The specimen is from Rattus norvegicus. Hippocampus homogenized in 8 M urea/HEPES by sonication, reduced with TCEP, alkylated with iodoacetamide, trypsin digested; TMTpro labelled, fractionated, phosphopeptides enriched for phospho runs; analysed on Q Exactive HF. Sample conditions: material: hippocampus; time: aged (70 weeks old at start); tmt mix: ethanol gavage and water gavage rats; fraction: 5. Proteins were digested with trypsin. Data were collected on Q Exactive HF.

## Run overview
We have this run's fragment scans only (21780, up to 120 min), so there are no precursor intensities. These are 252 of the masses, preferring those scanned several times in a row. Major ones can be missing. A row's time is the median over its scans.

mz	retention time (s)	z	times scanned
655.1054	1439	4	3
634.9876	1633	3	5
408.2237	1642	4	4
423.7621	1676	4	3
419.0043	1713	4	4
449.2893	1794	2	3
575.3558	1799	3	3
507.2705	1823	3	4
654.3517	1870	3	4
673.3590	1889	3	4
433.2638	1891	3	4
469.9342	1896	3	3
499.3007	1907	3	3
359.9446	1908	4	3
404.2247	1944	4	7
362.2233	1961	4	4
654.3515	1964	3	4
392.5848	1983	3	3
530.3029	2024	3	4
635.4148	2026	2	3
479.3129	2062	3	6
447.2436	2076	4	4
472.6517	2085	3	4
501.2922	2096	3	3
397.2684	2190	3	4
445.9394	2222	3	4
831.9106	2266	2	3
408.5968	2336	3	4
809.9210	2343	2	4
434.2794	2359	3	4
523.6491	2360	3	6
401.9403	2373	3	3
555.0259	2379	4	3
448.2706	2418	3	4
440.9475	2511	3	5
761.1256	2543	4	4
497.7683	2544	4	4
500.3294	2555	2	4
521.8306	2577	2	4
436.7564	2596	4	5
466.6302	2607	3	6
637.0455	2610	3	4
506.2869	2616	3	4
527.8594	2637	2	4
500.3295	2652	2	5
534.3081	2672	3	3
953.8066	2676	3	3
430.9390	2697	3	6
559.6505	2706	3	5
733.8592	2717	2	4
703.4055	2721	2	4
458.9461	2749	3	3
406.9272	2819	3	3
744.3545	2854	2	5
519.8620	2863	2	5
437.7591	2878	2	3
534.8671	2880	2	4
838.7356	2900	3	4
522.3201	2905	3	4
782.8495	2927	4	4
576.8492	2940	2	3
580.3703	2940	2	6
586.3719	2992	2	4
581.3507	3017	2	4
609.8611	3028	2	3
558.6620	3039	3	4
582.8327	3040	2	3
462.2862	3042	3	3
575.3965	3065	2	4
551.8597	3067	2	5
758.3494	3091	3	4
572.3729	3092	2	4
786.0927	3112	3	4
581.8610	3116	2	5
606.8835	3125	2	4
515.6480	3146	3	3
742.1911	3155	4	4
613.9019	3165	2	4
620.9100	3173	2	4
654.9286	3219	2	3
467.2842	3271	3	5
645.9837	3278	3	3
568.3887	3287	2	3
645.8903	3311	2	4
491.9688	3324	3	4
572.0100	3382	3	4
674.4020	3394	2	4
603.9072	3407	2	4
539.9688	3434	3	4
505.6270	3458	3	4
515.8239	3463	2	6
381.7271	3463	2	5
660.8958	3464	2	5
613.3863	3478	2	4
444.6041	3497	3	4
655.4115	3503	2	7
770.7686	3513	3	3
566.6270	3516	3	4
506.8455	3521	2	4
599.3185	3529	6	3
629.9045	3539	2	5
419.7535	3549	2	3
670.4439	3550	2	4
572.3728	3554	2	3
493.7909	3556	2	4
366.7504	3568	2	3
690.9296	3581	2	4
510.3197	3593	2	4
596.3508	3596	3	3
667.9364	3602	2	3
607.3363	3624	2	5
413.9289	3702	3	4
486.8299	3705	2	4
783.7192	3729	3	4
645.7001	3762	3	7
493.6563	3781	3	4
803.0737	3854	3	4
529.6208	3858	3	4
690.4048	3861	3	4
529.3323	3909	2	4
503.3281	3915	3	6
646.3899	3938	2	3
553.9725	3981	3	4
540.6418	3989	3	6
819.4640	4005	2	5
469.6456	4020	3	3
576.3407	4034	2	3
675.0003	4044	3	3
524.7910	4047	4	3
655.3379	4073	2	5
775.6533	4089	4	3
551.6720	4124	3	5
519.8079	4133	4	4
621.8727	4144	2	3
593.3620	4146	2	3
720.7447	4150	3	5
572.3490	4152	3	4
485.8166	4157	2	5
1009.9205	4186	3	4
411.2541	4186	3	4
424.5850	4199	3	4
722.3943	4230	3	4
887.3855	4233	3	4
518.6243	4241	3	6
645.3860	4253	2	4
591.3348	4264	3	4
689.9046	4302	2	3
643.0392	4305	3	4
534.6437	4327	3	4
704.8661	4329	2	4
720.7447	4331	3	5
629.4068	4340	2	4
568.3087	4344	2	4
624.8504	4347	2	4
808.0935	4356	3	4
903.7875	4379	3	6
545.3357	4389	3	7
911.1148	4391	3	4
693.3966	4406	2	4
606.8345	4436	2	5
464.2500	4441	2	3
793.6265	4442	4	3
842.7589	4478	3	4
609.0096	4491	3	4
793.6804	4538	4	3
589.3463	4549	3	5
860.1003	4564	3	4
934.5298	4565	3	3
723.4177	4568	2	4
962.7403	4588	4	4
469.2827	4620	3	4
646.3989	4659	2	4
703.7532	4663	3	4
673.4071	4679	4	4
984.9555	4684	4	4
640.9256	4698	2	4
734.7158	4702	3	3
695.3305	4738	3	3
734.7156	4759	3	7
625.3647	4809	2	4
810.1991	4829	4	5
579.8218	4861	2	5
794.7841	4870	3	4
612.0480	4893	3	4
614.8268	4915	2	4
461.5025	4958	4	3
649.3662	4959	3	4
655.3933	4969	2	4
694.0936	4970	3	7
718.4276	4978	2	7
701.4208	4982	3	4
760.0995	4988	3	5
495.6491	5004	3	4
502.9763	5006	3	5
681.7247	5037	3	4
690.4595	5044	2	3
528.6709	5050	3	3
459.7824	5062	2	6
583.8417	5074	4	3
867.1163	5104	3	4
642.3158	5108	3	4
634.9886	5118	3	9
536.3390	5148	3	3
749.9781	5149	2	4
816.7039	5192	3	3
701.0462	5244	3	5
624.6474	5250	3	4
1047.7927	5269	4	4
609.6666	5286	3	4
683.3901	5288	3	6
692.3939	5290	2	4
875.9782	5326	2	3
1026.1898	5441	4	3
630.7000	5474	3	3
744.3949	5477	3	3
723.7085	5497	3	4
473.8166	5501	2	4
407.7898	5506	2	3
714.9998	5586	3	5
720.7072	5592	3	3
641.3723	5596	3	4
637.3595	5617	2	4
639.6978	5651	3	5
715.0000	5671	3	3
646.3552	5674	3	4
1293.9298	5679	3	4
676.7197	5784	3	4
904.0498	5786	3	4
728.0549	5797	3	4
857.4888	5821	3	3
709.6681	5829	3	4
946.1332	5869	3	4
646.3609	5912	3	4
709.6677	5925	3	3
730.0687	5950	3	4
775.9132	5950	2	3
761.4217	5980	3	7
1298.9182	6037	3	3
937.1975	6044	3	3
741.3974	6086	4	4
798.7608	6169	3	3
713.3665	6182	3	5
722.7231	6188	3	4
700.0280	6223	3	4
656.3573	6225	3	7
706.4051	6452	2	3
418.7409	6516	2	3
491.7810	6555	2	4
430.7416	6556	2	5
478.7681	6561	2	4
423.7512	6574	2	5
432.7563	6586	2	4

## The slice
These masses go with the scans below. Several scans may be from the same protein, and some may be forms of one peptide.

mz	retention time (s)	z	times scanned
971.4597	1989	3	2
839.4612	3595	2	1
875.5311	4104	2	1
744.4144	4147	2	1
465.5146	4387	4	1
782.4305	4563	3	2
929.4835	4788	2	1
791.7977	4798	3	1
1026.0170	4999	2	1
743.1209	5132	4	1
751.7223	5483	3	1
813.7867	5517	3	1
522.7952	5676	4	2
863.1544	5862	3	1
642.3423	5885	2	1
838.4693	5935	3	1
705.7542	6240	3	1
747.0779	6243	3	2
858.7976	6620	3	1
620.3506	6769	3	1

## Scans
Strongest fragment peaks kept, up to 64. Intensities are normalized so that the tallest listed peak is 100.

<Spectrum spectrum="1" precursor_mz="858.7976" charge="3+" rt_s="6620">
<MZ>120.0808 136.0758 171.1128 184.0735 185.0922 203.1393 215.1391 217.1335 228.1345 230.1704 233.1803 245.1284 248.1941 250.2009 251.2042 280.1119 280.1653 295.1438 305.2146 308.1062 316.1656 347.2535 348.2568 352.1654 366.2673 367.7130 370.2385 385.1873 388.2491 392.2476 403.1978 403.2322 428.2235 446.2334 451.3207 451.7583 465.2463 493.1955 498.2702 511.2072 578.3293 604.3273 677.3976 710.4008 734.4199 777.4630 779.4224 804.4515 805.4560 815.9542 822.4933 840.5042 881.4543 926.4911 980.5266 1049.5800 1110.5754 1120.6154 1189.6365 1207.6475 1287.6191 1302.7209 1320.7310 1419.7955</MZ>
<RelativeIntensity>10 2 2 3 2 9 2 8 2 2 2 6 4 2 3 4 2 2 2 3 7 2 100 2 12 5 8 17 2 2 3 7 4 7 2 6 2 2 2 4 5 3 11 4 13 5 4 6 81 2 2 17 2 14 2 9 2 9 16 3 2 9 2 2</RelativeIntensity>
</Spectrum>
Sequences that fit:
1) (tmtpro)-C(cam)LVGAPFASLVATGLC(cam)FFGVAL (0.99)
Source protein: Myelin proteolipid protein (Plp1, P60203)
Labelled peaks: imm(F) 120.0808 | VA internal 171.1128 | y2 203.1393 | PF-28 internal 217.1335 | VGA internal 228.1345 | PF internal 245.1284 | C(cam)F-28 internal 280.1119 | FF internal 295.1438 | tag ion 305.2146 | C(cam)F internal 308.1062 | APF internal 316.1656 | FFG internal 352.1654 | PFAS internal 403.1978 | b1 465.2463 | b2 578.3293 | b3 677.3976 | b4 734.4199 | a5 777.4630 | b5 805.4560 | b7 1049.5800 | b8 1120.6154 | b9-18 1189.6365 | b9 1207.6475 | b10-18 1302.7209 | b10 1320.7310 | b11 1419.7955

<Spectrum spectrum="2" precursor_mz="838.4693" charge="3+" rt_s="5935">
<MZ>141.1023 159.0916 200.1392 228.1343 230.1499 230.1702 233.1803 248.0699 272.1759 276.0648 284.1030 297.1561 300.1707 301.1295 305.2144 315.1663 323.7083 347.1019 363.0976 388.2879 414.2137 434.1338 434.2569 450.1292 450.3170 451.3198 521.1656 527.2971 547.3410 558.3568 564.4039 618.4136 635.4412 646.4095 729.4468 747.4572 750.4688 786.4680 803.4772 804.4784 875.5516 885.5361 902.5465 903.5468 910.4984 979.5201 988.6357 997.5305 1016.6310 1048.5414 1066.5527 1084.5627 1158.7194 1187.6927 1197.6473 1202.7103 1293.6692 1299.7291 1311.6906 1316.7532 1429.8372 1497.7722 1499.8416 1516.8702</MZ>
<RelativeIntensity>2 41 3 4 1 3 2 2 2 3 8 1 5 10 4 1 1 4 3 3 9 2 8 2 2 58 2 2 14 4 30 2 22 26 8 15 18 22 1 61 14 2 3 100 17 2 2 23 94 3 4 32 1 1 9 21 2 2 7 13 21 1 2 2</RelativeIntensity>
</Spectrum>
Sequences that fit:
1) (tmtpro)-ELVTGVLWNLSSC(cam)DALK(tmtpro) (0.99)
Source protein: Catenin delta 2 (Ctnnd2, F1M787)
Labelled peaks: imm(W) 159.0916 | NL-28 internal 200.1392 | NL internal 228.1343 | SC(cam) internal 248.0699 | LW-28 internal 272.1759 | C(cam)D internal 276.0648 | NLS-18 internal 297.1561 | LW internal 300.1707 | WN internal 301.1295 | tag ion 305.2144 | NLS internal 315.1663 | C(cam)DA internal 347.1019 | SC(cam)D internal 363.0976 | LWN internal 414.2137 | SC(cam)DA internal 434.1338 | b1 434.2569 | SSC(cam)D internal 450.1292 | y1 451.3198 | LWNL internal 527.2971 | b2 547.3410 | y2 564.4039 | a3 618.4136 | y3 635.4412 | b3 646.4095 | b4-18 729.4468 | b4 747.4572 | y4 750.4688 | b5-18 786.4680 | b5 804.4784 | a6 875.5516 | b6-18 885.5361 | b6 903.5468 | y5 910.4984 | y6-18 979.5201 | a7 988.6357 | y6 997.5305 | b7 1016.6310 | y7-18 1066.5527 | y7 1084.5627 | y8 1197.6473 | b8 1202.7103 | y9-18 1293.6692 | b9-17 1299.7291 | y9 1311.6906 | b9 1316.7532 | b10 1429.8372 | y10 1497.7722 | b11-17 1499.8416 | b11 1516.8702

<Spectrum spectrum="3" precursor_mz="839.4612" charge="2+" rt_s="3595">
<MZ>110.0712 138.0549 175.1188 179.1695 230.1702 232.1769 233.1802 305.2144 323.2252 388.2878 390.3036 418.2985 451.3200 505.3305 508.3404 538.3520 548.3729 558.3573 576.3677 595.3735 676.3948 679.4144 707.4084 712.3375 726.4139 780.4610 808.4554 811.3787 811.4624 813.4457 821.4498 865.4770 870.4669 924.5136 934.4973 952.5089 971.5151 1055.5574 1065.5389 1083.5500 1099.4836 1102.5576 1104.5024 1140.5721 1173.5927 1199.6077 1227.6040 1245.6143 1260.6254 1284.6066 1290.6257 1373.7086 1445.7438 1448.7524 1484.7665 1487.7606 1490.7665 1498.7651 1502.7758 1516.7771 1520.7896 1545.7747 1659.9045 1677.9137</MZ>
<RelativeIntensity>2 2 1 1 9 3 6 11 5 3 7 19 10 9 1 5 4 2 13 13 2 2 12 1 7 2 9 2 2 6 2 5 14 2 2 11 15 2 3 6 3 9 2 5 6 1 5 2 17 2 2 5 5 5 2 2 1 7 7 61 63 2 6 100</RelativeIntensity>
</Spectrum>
Sequences that fit:
1) (tmtpro)-LSAMTGSMGSK(tmtpro) (0.99)
Source protein: Signal-induced proliferation-associated 1 like 3 (Sipa1l3, F1LYG2)
Labelled peaks: tag ion 305.2144 | a1 390.3036 | b1 418.2985 | y1 451.3200 | b2 505.3305 | y2 538.3520 | a3 548.3729 | b3-18 558.3573 | b3 576.3677 | y3 595.3735 | a4 679.4144 | b4 707.4084 | y4 726.4139 | a5 780.4610 | b5 808.4554 | y5 813.4457 | b6 865.4770 | y6 870.4669 | a7 924.5136 | b7-18 934.4973 | b7 952.5089 | y7 971.5151 | a8 1055.5574 | b8-18 1065.5389 | b8 1083.5500 | y8 1102.5576 | b9 1140.5721 | y9 1173.5927 | a10 1199.6077 | b10 1227.6040 | y10 1260.6254 | precursor 1677.9137

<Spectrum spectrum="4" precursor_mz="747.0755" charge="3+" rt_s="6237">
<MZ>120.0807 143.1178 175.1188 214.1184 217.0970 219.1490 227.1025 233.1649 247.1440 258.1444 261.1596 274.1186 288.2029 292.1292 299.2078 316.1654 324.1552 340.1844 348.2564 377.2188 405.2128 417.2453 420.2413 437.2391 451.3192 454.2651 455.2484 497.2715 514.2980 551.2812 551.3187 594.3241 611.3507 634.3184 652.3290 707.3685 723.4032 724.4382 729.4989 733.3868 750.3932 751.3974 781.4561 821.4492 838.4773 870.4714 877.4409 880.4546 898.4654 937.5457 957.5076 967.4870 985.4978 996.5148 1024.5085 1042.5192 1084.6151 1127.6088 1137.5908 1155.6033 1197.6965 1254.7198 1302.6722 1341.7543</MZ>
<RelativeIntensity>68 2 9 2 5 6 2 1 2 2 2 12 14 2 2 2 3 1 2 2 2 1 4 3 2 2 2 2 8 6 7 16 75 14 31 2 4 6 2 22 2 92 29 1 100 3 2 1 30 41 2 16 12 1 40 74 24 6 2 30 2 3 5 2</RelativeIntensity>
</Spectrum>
Sequences that fit:
1) (tmtpro)-DMTVFSGLFVGGLPPELR (0.99)
Source protein: Neurexin-1 (Nrxn1, Q63372)
Labelled peaks: imm(F) 120.0807 | y1 175.1188 | VGG internal 214.1184 | VF-28 internal 219.1490 | PE internal 227.1025 | LF-28 internal 233.1649 | VF internal 247.1440 | SGL internal 258.1444 | LF internal 261.1596 | FSG-18 internal 274.1186 | y2 288.2029 | FSG internal 292.1292 | PPE internal 324.1552 | PEL internal 340.1844 | FSGL internal 405.2128 | y3 417.2453 | b1 420.2413 | LPPE internal 437.2391 | y4-17 497.2715 | y4 514.2980 | b2 551.2812 | y5-17 594.3241 | y5 611.3507 | b3-18 634.3184 | b3 652.3290 | a4 723.4032 | y6 724.4382 | b4-18 733.3868 | b4 751.3974 | y7 781.4561 | y8-17 821.4492 | y8 838.4773 | a5 870.4714 | b5-18 880.4546 | b5 898.4654 | y9 937.5457 | a6 957.5076 | b6-18 967.4870 | b6 985.4978 | b7-18 1024.5085 | b7 1042.5192 | y10 1084.6151 | a8 1127.6088 | b8-18 1137.5908 | b8 1155.6033 | y11 1197.6965 | y12 1254.7198 | b9 1302.6722 | y13 1341.7543

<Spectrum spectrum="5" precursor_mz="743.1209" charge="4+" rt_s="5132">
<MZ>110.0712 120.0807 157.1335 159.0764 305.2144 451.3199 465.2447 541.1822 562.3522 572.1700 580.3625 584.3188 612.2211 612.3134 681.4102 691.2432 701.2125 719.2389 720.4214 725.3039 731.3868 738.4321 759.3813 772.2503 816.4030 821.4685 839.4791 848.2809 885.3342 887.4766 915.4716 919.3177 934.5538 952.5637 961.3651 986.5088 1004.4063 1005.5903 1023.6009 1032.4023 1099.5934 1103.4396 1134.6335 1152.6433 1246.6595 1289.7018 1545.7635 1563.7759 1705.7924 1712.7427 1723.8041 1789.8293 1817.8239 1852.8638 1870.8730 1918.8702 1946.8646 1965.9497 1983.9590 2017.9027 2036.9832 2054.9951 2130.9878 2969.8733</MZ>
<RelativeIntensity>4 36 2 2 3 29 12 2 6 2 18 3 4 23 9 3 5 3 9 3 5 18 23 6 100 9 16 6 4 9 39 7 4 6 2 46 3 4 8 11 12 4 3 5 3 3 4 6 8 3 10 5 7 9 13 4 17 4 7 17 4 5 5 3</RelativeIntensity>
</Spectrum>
Sequences that fit:
1) (tmtpro)-C(cam)FFGVALFC(cam)GC(cam)GHEALTGTEK(tmtpro) (0.99)
Source protein: Myelin proteolipid protein (Plp1, P60203)
Labelled peaks: imm(H) 110.0712 | imm(F) 120.0807 | TG internal 159.0764 | tag ion 305.2144 | y1 451.3199 | b1 465.2447 | y2-18 562.3522 | y2 580.3625 | a2 584.3188 | b2 612.3134 | y3 681.4102 | y4-18 720.4214 | a3 731.3868 | y4 738.4321 | b3 759.3813 | b4 816.4030 | y5-18 821.4685 | y5 839.4791 | a5 887.4766 | b5 915.4716 | y6-18 934.5538 | y6 952.5637 | b6 986.5088 | y7-18 1005.5903 | y7 1023.6009 | b7 1099.5934 | y8-18 1134.6335 | y8 1152.6433 | b8 1246.6595 | y9 1289.7018 | y12-18 1545.7635 | y12 1563.7759 | y13-18 1705.7924 | y13 1723.8041 | a13 1789.8293 | b13 1817.8239 | y14-18 1852.8638 | y14 1870.8730 | a14 1918.8702 | b14 1946.8646 | y15-18 1965.9497 | y15 1983.9590 | b15 2017.9027 | y16-18 2036.9832 | y16 2054.9951 | b16 2130.9878

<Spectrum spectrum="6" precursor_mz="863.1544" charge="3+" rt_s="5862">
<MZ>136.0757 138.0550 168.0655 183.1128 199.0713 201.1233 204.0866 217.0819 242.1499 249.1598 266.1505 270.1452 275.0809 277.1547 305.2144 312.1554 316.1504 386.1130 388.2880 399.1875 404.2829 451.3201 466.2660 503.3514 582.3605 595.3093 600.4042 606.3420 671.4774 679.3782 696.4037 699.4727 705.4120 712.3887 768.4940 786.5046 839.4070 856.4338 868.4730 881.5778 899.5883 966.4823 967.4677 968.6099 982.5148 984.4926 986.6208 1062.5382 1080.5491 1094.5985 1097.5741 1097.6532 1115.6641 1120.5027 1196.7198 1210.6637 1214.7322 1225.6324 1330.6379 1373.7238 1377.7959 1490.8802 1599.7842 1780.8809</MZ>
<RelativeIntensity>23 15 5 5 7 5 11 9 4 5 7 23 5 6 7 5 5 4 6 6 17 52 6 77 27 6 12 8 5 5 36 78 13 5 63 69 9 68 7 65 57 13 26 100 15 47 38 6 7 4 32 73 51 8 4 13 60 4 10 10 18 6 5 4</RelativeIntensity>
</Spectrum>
Sequences that fit:
1) (tmtpro)-VVPVSLSEVYLLQC(cam)NMK(tmtpro) (0.99)
Source protein: Protein TANC2 (Tanc2, F1LTE0)
Labelled peaks: imm(Y) 136.0757 | SL-18 internal 183.1128 | SE-18 internal 199.0713 | SL internal 201.1233 | SE internal 217.0819 | LQ internal 242.1499 | YL-28 internal 249.1598 | C(cam)N internal 275.0809 | YL internal 277.1547 | tag ion 305.2144 | SEV internal 316.1504 | b1 404.2829 | y1 451.3201 | b2 503.3514 | y2 582.3605 | b3 600.4042 | a4 671.4774 | y3-17 679.3782 | y3 696.4037 | b4 699.4727 | b5-18 768.4940 | b5 786.5046 | y4-17 839.4070 | y4 856.4338 | b6-18 881.5778 | b6 899.5883 | y5-17 967.4677 | b7-18 968.6099 | y5 984.4926 | b7 986.6208 | y6-17 1080.5491 | y6 1097.5741 | b8-18 1097.6532 | b8 1115.6641 | b9-18 1196.7198 | y7 1210.6637 | b9 1214.7322 | y8 1373.7238 | b10 1377.7959 | b11 1490.8802

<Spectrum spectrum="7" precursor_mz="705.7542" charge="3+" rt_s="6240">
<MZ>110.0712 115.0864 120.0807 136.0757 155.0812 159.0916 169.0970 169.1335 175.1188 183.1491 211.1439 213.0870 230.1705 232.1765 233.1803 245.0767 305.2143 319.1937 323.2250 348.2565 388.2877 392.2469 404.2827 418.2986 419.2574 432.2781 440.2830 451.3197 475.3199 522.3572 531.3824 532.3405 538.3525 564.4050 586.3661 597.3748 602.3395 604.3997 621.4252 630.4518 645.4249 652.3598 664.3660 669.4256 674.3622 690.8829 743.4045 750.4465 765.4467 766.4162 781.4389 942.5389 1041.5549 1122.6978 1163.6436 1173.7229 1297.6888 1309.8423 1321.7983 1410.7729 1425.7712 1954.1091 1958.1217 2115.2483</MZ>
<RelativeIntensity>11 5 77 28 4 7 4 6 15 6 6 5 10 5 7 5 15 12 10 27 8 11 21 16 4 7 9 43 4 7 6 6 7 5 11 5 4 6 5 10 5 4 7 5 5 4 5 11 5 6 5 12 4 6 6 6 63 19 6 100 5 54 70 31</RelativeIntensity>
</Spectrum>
Sequences that fit:
1) (tmtpro)-LLVPLVPDLQDVAQLR with a sodium ion in place of a proton (+21.982 Da) (unlocalised) (0.40)
2) anything else (0.60)
Source protein: Extended synaptotagmin-1 (Esyt1, Q9Z1X1), if the peptide is right
Labelled peaks: y1 175.1188 | tag ion 305.2143 | b1 418.2986 | b2 531.3824 | y5 586.3661 | b3 630.4518 | y13^2 743.4045 | y8 942.5389 | b8 1173.7229 | precursor 2115.2483

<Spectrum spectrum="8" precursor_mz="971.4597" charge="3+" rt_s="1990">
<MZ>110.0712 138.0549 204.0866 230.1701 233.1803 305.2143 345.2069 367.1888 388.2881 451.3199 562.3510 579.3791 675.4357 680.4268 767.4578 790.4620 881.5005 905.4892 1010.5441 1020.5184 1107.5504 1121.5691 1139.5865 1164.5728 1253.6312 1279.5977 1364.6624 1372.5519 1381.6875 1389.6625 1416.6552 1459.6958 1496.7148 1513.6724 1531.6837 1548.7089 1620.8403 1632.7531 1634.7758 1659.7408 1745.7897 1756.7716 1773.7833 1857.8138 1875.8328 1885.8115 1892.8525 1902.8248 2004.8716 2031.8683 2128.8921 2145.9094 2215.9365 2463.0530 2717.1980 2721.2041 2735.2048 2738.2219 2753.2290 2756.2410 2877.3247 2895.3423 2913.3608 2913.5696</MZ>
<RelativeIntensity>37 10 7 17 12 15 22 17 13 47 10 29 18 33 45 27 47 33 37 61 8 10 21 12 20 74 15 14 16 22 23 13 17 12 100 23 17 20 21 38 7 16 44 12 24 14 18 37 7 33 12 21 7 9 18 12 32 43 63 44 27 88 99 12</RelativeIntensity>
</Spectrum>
Sequences that fit:
1) (ac)-SLK(tmtpro)DDDSGDHDQNEENSTQK(tmtpro) (0.99)
Source protein: Cholinergic receptor nicotinic gamma subunit (Eif4e2, A0A0G2K933)
Labelled peaks: imm(H) 110.0712 | tag ion 305.2143 | y1 451.3199 | y2-17 562.3510 | y2 579.3791 | b3 675.4357 | y3 680.4268 | y4 767.4578 | b4 790.4620 | y5 881.5005 | b5 905.4892 | y6 1010.5441 | b6 1020.5184 | b7 1107.5504 | y7-18 1121.5691 | y7 1139.5865 | b8 1164.5728 | y8 1253.6312 | b9 1279.5977 | y9-17 1364.6624 | y9 1381.6875 | b10 1416.6552 | y10 1496.7148 | b11-18 1513.6724 | b11 1531.6837 | b12 1659.7408 | a13 1745.7897 | b13-17 1756.7716 | b13 1773.7833 | y14-17 1875.8328 | b14-17 1885.8115 | y14 1892.8525 | b14 1902.8248 | b15 2031.8683 | b16-17 2128.8921 | b16 2145.9094 | b17-17 2215.9365

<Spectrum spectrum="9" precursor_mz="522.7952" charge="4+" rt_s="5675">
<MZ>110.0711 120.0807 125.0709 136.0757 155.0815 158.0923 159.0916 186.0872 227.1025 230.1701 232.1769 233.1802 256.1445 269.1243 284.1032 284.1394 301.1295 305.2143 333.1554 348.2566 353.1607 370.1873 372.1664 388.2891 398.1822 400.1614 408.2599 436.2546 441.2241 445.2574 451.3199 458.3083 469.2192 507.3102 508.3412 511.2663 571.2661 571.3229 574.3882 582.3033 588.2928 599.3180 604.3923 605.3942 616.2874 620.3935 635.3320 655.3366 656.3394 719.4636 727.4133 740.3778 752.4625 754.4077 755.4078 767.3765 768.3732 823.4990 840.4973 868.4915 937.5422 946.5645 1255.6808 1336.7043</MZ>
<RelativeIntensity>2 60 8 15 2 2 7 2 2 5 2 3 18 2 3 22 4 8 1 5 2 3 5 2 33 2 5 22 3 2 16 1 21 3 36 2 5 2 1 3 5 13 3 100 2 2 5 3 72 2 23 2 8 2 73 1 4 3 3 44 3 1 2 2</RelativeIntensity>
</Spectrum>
Sequences that fit:
1) (tmtpro)-MYGVLPWNAFPGK(tmtpro) (0.99)
Source protein: Myelin proteolipid protein (Plp1, P60203)
Labelled peaks: imm(F) 120.0807 | imm(Y) 136.0757 | PG internal 155.0815 | NA-28 internal 158.0923 | imm(W) 159.0916 | NA internal 186.0872 | PW-28 internal 256.1445 | PW internal 284.1394 | WN internal 301.1295 | tag ion 305.2143 | NAF internal 333.1554 | WNA internal 372.1664 | PWN internal 398.1822 | a1 408.2599 | b1 436.2546 | y1 451.3199 | PWNA internal 469.2192 | y2 508.3412 | LPWN internal 511.2663 | a2 571.3229 | b2 599.3180 | y3 605.3942 | PWNAF internal 616.2874 | b3 656.3394 | a4 727.4133 | y4 752.4625 | b4 755.4078 | y5 823.4990 | a5 840.4973 | b5 868.4915 | y6 937.5422 | b9 1336.7043

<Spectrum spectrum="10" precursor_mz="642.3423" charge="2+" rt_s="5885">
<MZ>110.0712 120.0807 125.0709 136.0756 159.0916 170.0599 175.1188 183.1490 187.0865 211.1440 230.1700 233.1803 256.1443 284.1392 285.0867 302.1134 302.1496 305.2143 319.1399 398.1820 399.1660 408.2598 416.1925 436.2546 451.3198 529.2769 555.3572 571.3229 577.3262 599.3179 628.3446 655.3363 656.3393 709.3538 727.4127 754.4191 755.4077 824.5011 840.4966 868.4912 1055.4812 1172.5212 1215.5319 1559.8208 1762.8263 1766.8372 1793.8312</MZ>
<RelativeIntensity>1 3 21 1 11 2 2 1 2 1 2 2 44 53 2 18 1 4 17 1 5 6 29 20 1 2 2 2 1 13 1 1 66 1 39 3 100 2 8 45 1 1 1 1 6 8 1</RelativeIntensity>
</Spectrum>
Relative to scan 9, the neutral mass is about 804.48 Da lighter. Shared peaks include scan 9's b1, b2, b3, b4 and b5.
Sequences that fit:
1) (tmtpro)-MYGVLPWN (0.99)
Source protein: Myelin proteolipid protein (Plp1, P60203)
Labelled peaks: imm(Y) 136.0756 | imm(W) 159.0916 | LP-28 internal 183.1490 | LP internal 211.1440 | PW-28 internal 256.1443 | PW internal 284.1392 | y2-17 302.1134 | tag ion 305.2143 | y2 319.1399 | y3-18 398.1820 | y3-17 399.1660 | a1 408.2598 | y3 416.1925 | b1 436.2546 | y4 529.2769 | a2 571.3229 | b2 599.3179 | y5 628.3446 | b3 656.3393 | a4 727.4127 | b4 755.4077 | a5 840.4966 | b5 868.4912

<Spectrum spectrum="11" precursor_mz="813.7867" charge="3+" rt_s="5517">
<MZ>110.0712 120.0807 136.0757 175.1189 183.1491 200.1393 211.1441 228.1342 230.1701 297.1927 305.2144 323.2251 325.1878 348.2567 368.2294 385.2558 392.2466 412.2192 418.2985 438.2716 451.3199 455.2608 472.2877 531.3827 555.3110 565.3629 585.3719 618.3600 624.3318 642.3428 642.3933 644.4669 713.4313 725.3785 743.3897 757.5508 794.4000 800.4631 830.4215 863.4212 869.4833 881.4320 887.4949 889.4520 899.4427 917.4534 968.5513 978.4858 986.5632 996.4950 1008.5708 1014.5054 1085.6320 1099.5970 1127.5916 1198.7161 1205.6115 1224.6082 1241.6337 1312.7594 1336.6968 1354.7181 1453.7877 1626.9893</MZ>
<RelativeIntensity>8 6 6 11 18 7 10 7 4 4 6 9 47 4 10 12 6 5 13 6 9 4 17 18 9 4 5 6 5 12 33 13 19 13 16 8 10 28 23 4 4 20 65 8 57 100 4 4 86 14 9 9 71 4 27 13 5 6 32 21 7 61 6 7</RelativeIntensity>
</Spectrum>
Sequences that fit:
1) (tmtpro)-SYSTSSPINIVVSSAGLSPIR (0.99)
Source protein: Catenin delta 2 (Ctnnd2, F1M787)
Labelled peaks: imm(Y) 136.0757 | y1 175.1189 | PI-28 internal 183.1491 | PI internal 211.1441 | y4-17^2 228.1342 | tag ion 305.2144 | PIN internal 325.1878 | y3-17 368.2294 | y3 385.2558 | b1 392.2466 | SPIN internal 412.2192 | PINI internal 438.2716 | y4-17 455.2608 | y4 472.2877 | b2 555.3110 | y5 585.3719 | b3-18 624.3318 | b3 642.3428 | y6 642.3933 | y7 713.4313 | b4-18 725.3785 | b4 743.3897 | y8 800.4631 | b5 830.4215 | y9-18 869.4833 | y9 887.4949 | b6-18 899.4427 | b6 917.4534 | y10-18 968.5513 | y10 986.5632 | b7-18 996.4950 | b7 1014.5054 | y11 1085.6320 | a8 1099.5970 | b8 1127.5916 | y12 1198.7161 | b9-17 1224.6082 | b9 1241.6337 | y13 1312.7594 | b10-18 1336.6968 | b10 1354.7181 | b11 1453.7877

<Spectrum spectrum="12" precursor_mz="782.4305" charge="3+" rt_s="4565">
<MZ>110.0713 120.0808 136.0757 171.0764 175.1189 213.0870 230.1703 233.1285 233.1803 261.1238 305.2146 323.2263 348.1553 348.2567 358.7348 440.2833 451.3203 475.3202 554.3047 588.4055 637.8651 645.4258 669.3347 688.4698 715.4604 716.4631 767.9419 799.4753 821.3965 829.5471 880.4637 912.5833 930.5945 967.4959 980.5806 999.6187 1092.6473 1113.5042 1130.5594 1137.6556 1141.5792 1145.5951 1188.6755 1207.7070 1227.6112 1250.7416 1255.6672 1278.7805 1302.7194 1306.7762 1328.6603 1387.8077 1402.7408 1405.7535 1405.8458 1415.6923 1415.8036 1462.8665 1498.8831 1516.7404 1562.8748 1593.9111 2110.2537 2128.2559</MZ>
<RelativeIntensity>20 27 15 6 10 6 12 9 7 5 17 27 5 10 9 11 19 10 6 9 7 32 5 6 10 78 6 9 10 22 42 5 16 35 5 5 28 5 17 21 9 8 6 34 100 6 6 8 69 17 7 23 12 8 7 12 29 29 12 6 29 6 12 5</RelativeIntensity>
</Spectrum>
Sequences that fit:
1) (tmtpro)-GLLGALTSTPYSPTQHLER (0.99)
Source protein: Fam49b protein (Cyrib, B2GUZ9)
Labelled peaks: imm(H) 110.0713 | imm(Y) 136.0757 | y1 175.1189 | PY-28 internal 233.1285 | PY internal 261.1238 | tag ion 305.2146 | PYS internal 348.1553 | b2 475.3202 | y4 554.3047 | b3 588.4055 | b4 645.4258 | a5 688.4698 | b5 716.4631 | b6 829.5471 | y7 880.4637 | b7-18 912.5833 | b7 930.5945 | y8 967.4959 | b8-18 999.6187 | y9 1130.5594 | y10 1227.6112 | y11 1328.6603 | y12 1415.6923 | y13 1516.7404 | b13 1562.8748

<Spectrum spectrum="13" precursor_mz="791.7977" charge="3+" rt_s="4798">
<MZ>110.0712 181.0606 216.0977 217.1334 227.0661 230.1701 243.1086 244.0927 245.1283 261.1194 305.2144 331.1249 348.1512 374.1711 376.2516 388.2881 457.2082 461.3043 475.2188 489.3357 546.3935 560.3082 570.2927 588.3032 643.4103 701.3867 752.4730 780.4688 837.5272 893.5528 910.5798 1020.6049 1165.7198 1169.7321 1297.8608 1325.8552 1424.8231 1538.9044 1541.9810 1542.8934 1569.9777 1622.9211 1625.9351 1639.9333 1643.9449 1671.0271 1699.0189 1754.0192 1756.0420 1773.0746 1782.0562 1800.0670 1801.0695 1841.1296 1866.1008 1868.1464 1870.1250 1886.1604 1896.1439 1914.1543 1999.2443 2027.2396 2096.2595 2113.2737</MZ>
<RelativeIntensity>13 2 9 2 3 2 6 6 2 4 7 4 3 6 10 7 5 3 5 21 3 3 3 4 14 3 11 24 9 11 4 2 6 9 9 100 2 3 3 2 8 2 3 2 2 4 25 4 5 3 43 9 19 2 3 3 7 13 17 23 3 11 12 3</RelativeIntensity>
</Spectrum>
Sequences that fit:
1) (tmtpro)-ALPGHLK(tmtpro)PFETLLSQN (0.99)
Source protein: Glutathione S-transferase P (Gstp1, P04906)
Labelled peaks: imm(H) 110.0712 | SQ internal 216.0977 | PF-28 internal 217.1334 | y2-18 243.1086 | y2-17 244.0927 | PF internal 245.1283 | y2 261.1194 | tag ion 305.2144 | y3-17 331.1249 | y3 348.1512 | PFE internal 374.1711 | b1 376.2516 | PFET internal 475.2188 | b2 489.3357 | LK(tmtpro) internal 546.3935 | PFETL internal 588.3032 | b4 643.4103 | PFETLL internal 701.3867 | a5 752.4730 | b5 780.4688 | PGHLK(tmtpro) internal 837.5272 | b6 893.5528 | a7 1297.8608 | b7 1325.8552 | a9 1541.9810 | b9 1569.9777 | a10 1671.0271 | b10 1699.0189 | b11-18 1782.0562 | b11 1800.0670 | b11 13C 1801.0695 | b14 2113.2737

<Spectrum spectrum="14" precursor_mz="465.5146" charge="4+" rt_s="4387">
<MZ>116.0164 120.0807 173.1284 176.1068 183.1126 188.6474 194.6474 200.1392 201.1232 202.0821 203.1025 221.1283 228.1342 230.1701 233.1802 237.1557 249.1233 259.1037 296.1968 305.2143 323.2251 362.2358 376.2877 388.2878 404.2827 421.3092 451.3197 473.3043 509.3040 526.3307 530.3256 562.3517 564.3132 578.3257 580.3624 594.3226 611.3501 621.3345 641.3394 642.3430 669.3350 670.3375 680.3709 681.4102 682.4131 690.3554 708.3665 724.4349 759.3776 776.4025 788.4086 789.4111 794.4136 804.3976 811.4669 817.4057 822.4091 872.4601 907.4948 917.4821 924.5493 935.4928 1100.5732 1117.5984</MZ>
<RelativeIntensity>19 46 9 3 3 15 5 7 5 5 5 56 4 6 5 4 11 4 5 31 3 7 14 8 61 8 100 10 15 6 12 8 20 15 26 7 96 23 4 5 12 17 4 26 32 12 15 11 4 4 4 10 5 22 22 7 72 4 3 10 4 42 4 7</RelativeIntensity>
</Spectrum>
Sequences that fit:
1) (tmtpro)-VC(cam)GSNLLSIC(cam)K(tmtpro) (0.99)
Source protein: Myelin proteolipid protein (Plp1, P60203)
Labelled peaks: LS-28 internal 173.1284 | LS-18 internal 183.1126 | NL-28 internal 200.1392 | LS internal 201.1232 | SN internal 202.0821 | NL internal 228.1342 | GSN internal 259.1037 | tag ion 305.2143 | a1 376.2877 | b1 404.2827 | y1 451.3197 | b2 564.3132 | y2-17 594.3226 | y2 611.3501 | b3 621.3345 | a4 680.3709 | b4-18 690.3554 | b4 708.3665 | y3 724.4349 | a5 794.4136 | b5-18 804.3976 | y4 811.4669 | b5 822.4091 | a6 907.4948 | b6-18 917.4821 | y5 924.5493 | b6 935.4928 | b8-18 1117.5984

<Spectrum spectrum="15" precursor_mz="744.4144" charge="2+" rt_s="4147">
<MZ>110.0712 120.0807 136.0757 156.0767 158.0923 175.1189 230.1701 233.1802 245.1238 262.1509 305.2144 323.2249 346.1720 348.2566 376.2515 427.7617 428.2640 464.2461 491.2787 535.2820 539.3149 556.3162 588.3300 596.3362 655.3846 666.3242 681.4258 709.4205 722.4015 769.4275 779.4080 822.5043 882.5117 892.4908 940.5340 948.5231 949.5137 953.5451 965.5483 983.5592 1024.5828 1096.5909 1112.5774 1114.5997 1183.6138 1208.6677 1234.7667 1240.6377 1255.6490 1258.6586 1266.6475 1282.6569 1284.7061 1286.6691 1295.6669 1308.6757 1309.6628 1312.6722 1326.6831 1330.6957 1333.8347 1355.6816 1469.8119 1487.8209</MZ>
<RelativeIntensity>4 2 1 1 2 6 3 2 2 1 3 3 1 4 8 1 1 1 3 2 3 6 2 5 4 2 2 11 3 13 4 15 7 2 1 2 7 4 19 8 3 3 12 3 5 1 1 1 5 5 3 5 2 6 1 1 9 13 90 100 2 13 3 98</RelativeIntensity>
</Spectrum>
Sequences that fit:
1) (tmtpro)-AYGILMATTSR (0.99)
Source protein: Neurexin-1 (Nrxn1, Q63372)
Labelled peaks: imm(Y) 136.0757 | y1-17 158.0923 | y1 175.1189 | y2-17 245.1238 | y2 262.1509 | tag ion 305.2144 | y3-17 346.1720 | a1 348.2566 | b1 376.2515 | y4 464.2461 | y5 535.2820 | b2 539.3149 | b3 596.3362 | y6 666.3242 | a4 681.4258 | b4 709.4205 | y7 779.4080 | b5 822.5043 | y8 892.4908 | y9 949.5137 | b6 953.5451 | b7 1024.5828 | y10 1112.5774 | b9-18 1208.6677 | precursor 1487.8209

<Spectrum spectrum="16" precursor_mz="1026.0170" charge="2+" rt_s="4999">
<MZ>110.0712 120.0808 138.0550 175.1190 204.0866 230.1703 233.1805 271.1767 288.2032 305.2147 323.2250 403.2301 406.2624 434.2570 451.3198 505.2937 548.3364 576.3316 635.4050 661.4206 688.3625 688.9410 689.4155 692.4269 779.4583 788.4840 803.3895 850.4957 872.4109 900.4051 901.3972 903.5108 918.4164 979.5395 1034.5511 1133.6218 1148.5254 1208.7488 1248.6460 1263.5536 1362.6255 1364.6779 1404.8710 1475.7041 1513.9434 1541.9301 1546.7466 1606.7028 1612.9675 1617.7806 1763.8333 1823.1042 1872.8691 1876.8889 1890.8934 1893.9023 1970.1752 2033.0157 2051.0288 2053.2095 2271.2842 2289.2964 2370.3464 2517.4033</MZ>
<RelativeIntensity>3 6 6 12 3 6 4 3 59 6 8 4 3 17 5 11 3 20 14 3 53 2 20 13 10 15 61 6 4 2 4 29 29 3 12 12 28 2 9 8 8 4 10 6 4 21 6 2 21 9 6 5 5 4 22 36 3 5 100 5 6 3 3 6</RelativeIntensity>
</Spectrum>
Sequences that fit:
1) (tmtpro)-EAALVDMVN(deam)DGVEDLR (0.99)
Source protein: Glutathione S-transferase P (Gstp1, P04906)
Labelled peaks: y1 175.1190 | y2-17 271.1767 | y2 288.2032 | tag ion 305.2147 | y3 403.2301 | a1 406.2624 | b1 434.2570 | b2 505.2937 | a3 548.3364 | b3 576.3316 | a4 661.4206 | y6 688.3625 | b4 689.4155 | b5 788.4840 | y7 803.3895 | y8-18 900.4051 | y8-17 901.3972 | b6 903.5108 | y8 918.4164 | b7 1034.5511 | b8 1133.6218 | y10 1148.5254 | b9 1248.6460 | y11 1263.5536 | y12 1362.6255 | y13 1475.7041 | y14 1546.7466 | y15 1617.7806 | b14 1763.8333 | precursor 2051.0288

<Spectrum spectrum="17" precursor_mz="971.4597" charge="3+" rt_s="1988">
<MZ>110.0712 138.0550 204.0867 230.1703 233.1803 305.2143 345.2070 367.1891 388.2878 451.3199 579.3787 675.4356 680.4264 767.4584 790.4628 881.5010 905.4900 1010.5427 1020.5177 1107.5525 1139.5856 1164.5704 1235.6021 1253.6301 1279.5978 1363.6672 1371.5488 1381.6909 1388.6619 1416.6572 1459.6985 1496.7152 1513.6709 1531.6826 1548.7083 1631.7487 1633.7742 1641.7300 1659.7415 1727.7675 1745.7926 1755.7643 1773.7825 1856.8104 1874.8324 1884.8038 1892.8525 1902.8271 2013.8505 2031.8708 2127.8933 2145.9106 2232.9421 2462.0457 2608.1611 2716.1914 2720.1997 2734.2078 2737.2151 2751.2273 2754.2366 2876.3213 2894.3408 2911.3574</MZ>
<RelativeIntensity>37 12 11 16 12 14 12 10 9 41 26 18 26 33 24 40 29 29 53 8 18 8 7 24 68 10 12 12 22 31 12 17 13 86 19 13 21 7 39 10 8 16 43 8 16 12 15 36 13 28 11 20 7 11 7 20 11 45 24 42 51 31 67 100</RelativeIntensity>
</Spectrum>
The same precursor as scan 8 and at about the same time. Recurring here: that scan's y4, y5, y6, y7, y8, y9, y10 and y14.
Sequences that fit:
1) (ac)-SLK(tmtpro)DDDSGDHDQNEENSTQK(tmtpro) (0.99)
Source protein: Cholinergic receptor nicotinic gamma subunit (Eif4e2, A0A0G2K933)
Labelled peaks: imm(H) 110.0712 | tag ion 305.2143 | y1 451.3199 | y2 579.3787 | b3 675.4356 | y3 680.4264 | y4 767.4584 | b4 790.4628 | y5 881.5010 | b5 905.4900 | y6 1010.5427 | b6 1020.5177 | b7 1107.5525 | y7 1139.5856 | b8 1164.5704 | y8 1253.6301 | b9 1279.5978 | y9-18 1363.6672 | y9 1381.6909 | a10 1388.6619 | b10 1416.6572 | y10 1496.7152 | b11-18 1513.6709 | b11 1531.6826 | a12 1631.7487 | y11 1633.7742 | b12-18 1641.7300 | b12 1659.7415 | a13 1745.7926 | b13-18 1755.7643 | b13 1773.7825 | y14-18 1874.8324 | b14-18 1884.8038 | y14 1892.8525 | b14 1902.8271 | b15-18 2013.8505 | b15 2031.8708 | b16-18 2127.8933 | b16 2145.9106 | b17 2232.9421 | b19 2462.0457

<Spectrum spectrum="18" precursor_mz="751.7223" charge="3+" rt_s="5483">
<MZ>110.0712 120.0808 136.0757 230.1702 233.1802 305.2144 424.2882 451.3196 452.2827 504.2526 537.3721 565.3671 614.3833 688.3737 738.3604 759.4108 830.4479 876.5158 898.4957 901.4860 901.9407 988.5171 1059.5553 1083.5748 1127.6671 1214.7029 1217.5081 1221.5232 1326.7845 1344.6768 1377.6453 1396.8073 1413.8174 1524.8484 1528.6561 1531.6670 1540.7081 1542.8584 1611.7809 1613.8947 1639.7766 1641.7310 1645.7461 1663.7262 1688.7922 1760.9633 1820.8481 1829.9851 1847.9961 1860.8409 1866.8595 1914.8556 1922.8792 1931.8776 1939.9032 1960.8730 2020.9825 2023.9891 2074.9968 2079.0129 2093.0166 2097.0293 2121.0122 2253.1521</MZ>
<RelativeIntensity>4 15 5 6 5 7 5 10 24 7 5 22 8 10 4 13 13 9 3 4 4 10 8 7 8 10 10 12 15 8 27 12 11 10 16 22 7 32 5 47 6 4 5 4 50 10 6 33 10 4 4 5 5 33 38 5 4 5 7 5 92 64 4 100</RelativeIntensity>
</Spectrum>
Sequences that fit:
1) (tmtpro)-FIPC(cam)SPFSDYVYK(tmtpro) with a sodium ion in place of a proton (+21.982 Da); the site is not settled (0.90)
Source protein: Dihydropyrimidinase-related protein 3 (Dpysl3, Q62952)
Labelled peaks: imm(F) 120.0808 | imm(Y) 136.0757 | tag ion 305.2144 | a1 424.2882 | y1 451.3196 | b1 452.2827 | a2 537.3721 | b2 565.3671 | y2 614.3833 | y4 876.5158 | b6-18 988.5171 | y8 1344.6768 | b9 1377.6453 | b10 1540.7081 | a11 1611.7809 | b11 1639.7766 | y11 1688.7922 | precursor 2253.1521

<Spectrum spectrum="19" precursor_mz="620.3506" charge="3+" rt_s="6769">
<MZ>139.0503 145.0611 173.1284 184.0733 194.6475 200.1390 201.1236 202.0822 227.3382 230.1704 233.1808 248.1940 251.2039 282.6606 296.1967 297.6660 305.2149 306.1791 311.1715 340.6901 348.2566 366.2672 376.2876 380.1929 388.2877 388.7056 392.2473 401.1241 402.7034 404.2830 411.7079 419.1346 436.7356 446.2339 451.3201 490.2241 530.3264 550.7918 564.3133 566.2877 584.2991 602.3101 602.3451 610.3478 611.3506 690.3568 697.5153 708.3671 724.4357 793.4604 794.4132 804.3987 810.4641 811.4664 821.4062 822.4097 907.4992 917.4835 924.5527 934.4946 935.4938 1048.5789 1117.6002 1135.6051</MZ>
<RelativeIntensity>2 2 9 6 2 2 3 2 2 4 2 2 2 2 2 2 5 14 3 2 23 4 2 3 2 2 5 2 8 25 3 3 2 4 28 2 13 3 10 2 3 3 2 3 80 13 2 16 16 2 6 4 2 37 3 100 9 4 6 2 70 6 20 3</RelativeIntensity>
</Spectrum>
The same neutral mass as scan 14, in a different charge state, but 40 min later. The peaks in common include that scan's b4, b5, b6, y1, y2, y3, y4 and y5.
Sequences that fit:
1) (tmtpro)-VC(cam)GSNLLSIC(cam)K(tmtpro) (0.99)
Source protein: Myelin proteolipid protein (Plp1, P60203)
Labelled peaks: GS internal 145.0611 | LS-28 internal 173.1284 | SN-18 internal 184.0733 | LS internal 201.1236 | SN internal 202.0822 | y2-17^2 297.6660 | tag ion 305.2149 | y2^2 306.1791 | a1 376.2876 | b1 404.2830 | C(cam)GSN internal 419.1346 | y1 451.3201 | b2 564.3133 | y2 611.3506 | b4-18 690.3568 | b4 708.3671 | y3 724.4357 | y4-18 793.4604 | a5 794.4132 | b5-18 804.3987 | y4 811.4664 | b5 822.4097 | a6 907.4992 | b6-18 917.4835 | y5 924.5527 | b6 935.4938 | b7 1048.5789 | b8-18 1117.6002 | b8 1135.6051

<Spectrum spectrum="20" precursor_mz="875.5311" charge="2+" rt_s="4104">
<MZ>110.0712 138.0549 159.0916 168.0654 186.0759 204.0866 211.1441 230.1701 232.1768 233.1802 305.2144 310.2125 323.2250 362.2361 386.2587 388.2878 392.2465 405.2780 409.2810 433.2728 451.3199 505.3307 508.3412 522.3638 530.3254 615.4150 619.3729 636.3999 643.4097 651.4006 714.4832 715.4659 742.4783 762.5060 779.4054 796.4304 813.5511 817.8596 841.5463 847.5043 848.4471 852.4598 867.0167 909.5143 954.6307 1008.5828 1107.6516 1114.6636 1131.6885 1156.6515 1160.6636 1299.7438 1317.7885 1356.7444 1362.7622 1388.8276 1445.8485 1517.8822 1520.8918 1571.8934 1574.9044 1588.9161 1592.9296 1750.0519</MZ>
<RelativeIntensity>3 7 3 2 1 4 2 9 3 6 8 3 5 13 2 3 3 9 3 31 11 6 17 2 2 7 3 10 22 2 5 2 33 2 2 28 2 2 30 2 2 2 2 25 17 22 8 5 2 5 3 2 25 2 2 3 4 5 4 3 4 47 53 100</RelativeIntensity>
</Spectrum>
Sequences that fit:
1) (tmtpro)-GAPLVVIC(cam)QGK(tmtpro) (0.99)
Source protein: Dihydropyrimidinase-related protein 3 (Dpysl3, Q62952)
Labelled peaks: PL internal 211.1441 | tag ion 305.2144 | PLV internal 310.2125 | b1 362.2361 | a2 405.2780 | PLVV internal 409.2810 | b2 433.2728 | y1 451.3199 | y2 508.3412 | PLVVI internal 522.3638 | b3 530.3254 | a4 615.4150 | y3-17 619.3729 | y3 636.3999 | b4 643.4097 | a5 714.4832 | b5 742.4783 | y4-17 779.4054 | y4 796.4304 | a6 813.5511 | b6 841.5463 | precursor-17^2 867.0167 | y5 909.5143 | b7 954.6307 | y6 1008.5828 | y7 1107.6516 | b8 1114.6636 | b10 1299.7438 | y9 1317.7885 | y10 1388.8276 | precursor 1750.0519

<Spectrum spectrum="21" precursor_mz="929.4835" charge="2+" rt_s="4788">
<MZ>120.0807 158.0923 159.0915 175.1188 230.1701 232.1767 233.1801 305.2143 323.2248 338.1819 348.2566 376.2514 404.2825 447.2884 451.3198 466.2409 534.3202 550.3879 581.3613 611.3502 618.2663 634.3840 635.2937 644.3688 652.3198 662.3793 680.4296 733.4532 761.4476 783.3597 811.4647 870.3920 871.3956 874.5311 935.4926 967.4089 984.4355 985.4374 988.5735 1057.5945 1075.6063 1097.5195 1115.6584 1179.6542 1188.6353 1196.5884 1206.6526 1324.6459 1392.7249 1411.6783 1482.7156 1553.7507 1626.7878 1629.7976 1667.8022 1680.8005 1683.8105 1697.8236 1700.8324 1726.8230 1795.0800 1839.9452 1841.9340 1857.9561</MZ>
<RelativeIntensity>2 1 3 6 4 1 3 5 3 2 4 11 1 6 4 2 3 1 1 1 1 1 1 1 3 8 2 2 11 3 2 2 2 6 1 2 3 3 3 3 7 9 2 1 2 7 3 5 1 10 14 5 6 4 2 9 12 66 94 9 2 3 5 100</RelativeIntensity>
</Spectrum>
Sequences that fit:
1) (tmtpro)-AASQVLNSMWQYR (0.99)
Source protein: Catenin delta 2 (Ctnnd2, F1M787)
Labelled peaks: y1-17 158.0923 | imm(W) 159.0915 | y1 175.1188 | tag ion 305.2143 | y2 338.1819 | a1 348.2566 | b1 376.2514 | b2 447.2884 | y3 466.2409 | b3 534.3202 | a4 634.3840 | y4-17 635.2937 | b4-18 644.3688 | y4 652.3198 | b4 662.3793 | a5 733.4532 | b5 761.4476 | y5 783.3597 | y6 870.3920 | b6 874.5311 | y7-17 967.4089 | y7 984.4355 | y7 13C 985.4374 | b7 988.5735 | b8-18 1057.5945 | b8 1075.6063 | y8 1097.5195 | b9-18 1188.6353 | y9 1196.5884 | b9 1206.6526 | y10 1324.6459 | b10 1392.7249 | y11 1411.6783 | y12 1482.7156 | precursor 1857.9561

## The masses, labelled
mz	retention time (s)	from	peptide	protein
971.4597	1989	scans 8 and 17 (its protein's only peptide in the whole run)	(ac)-SLK(tmtpro)DDDSGDHDQNEENSTQK(tmtpro)	Eif4e2 (rests on one peptide)
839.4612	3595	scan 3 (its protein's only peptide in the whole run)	(tmtpro)-LSAMTGSMGSK(tmtpro)	Sipa1l3 (rests on one peptide)
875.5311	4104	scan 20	(tmtpro)-GAPLVVIC(cam)QGK(tmtpro)	Dpysl3
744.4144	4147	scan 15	(tmtpro)-AYGILMATTSR	Nrxn1
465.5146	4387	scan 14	(tmtpro)-VC(cam)GSNLLSIC(cam)K(tmtpro)	Plp1
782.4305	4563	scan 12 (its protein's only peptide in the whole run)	(tmtpro)-GLLGALTSTPYSPTQHLER	Cyrib (rests on one peptide)
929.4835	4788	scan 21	(tmtpro)-AASQVLNSMWQYR	Ctnnd2
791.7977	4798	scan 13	(tmtpro)-ALPGHLK(tmtpro)PFETLLSQN	Gstp1
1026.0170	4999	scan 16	(tmtpro)-EAALVDMVN(deam)DGVEDLR	Gstp1
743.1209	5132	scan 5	(tmtpro)-C(cam)FFGVALFC(cam)GC(cam)GHEALTGTEK(tmtpro)	Plp1
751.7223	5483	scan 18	(tmtpro)-FIPC(cam)SPFSDYVYK(tmtpro), carrying a sodium ion in place of a proton (+21.982 Da) at an undetermined site	Dpysl3
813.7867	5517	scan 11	(tmtpro)-SYSTSSPINIVVSSAGLSPIR	Ctnnd2
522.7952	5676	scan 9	(tmtpro)-MYGVLPWNAFPGK(tmtpro)	Plp1
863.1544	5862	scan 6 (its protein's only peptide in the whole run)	(tmtpro)-VVPVSLSEVYLLQC(cam)NMK(tmtpro)	Tanc2 (rests on one peptide)
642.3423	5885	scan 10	(tmtpro)-MYGVLPWN	Plp1
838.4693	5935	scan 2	(tmtpro)-ELVTGVLWNLSSC(cam)DALK(tmtpro)	Ctnnd2
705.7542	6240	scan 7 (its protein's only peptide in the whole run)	(tmtpro)-LLVPLVPDLQDVAQLR with a sodium ion in place of a proton (+21.982 Da); the site is not settled (only a guess)	Esyt1, if the peptide is right (rests on one peptide)
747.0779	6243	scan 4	(tmtpro)-DMTVFSGLFVGGLPPELR	Nrxn1
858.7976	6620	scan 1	(tmtpro)-C(cam)LVGAPFASLVATGLC(cam)FFGVAL	Plp1
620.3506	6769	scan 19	(tmtpro)-VC(cam)GSNLLSIC(cam)K(tmtpro)	Plp1

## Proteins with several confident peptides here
- Scans 1, 5, 9, 10, 14 and 19: 5 peptides of Myelin proteolipid protein (Plp1, P60203). These scans cover residues 10-45 and 206-229 of its 277 residues.
- Scans 2, 11 and 21: 3 peptides of Catenin delta 2 (Ctnnd2, F1M787). These scans cover residues 307-327, 652-668 and 1030-1042 of its 1247 residues.
- Scans 4 and 15: 2 peptides of Neurexin-1 (Nrxn1, Q63372). These scans cover residues 146-163 and 774-784 of its 1530 residues.
- Scans 13 and 16: 2 peptides of Glutathione S-transferase P (Gstp1, P04906). These scans cover residues 86-101 and 122-137 of its 210 residues.
- Scans 18 and 20: 2 peptides of Dihydropyrimidinase-related protein 3 (Dpysl3, Q62952). These scans cover residues 441-451 and 468-480 of its 570 residues.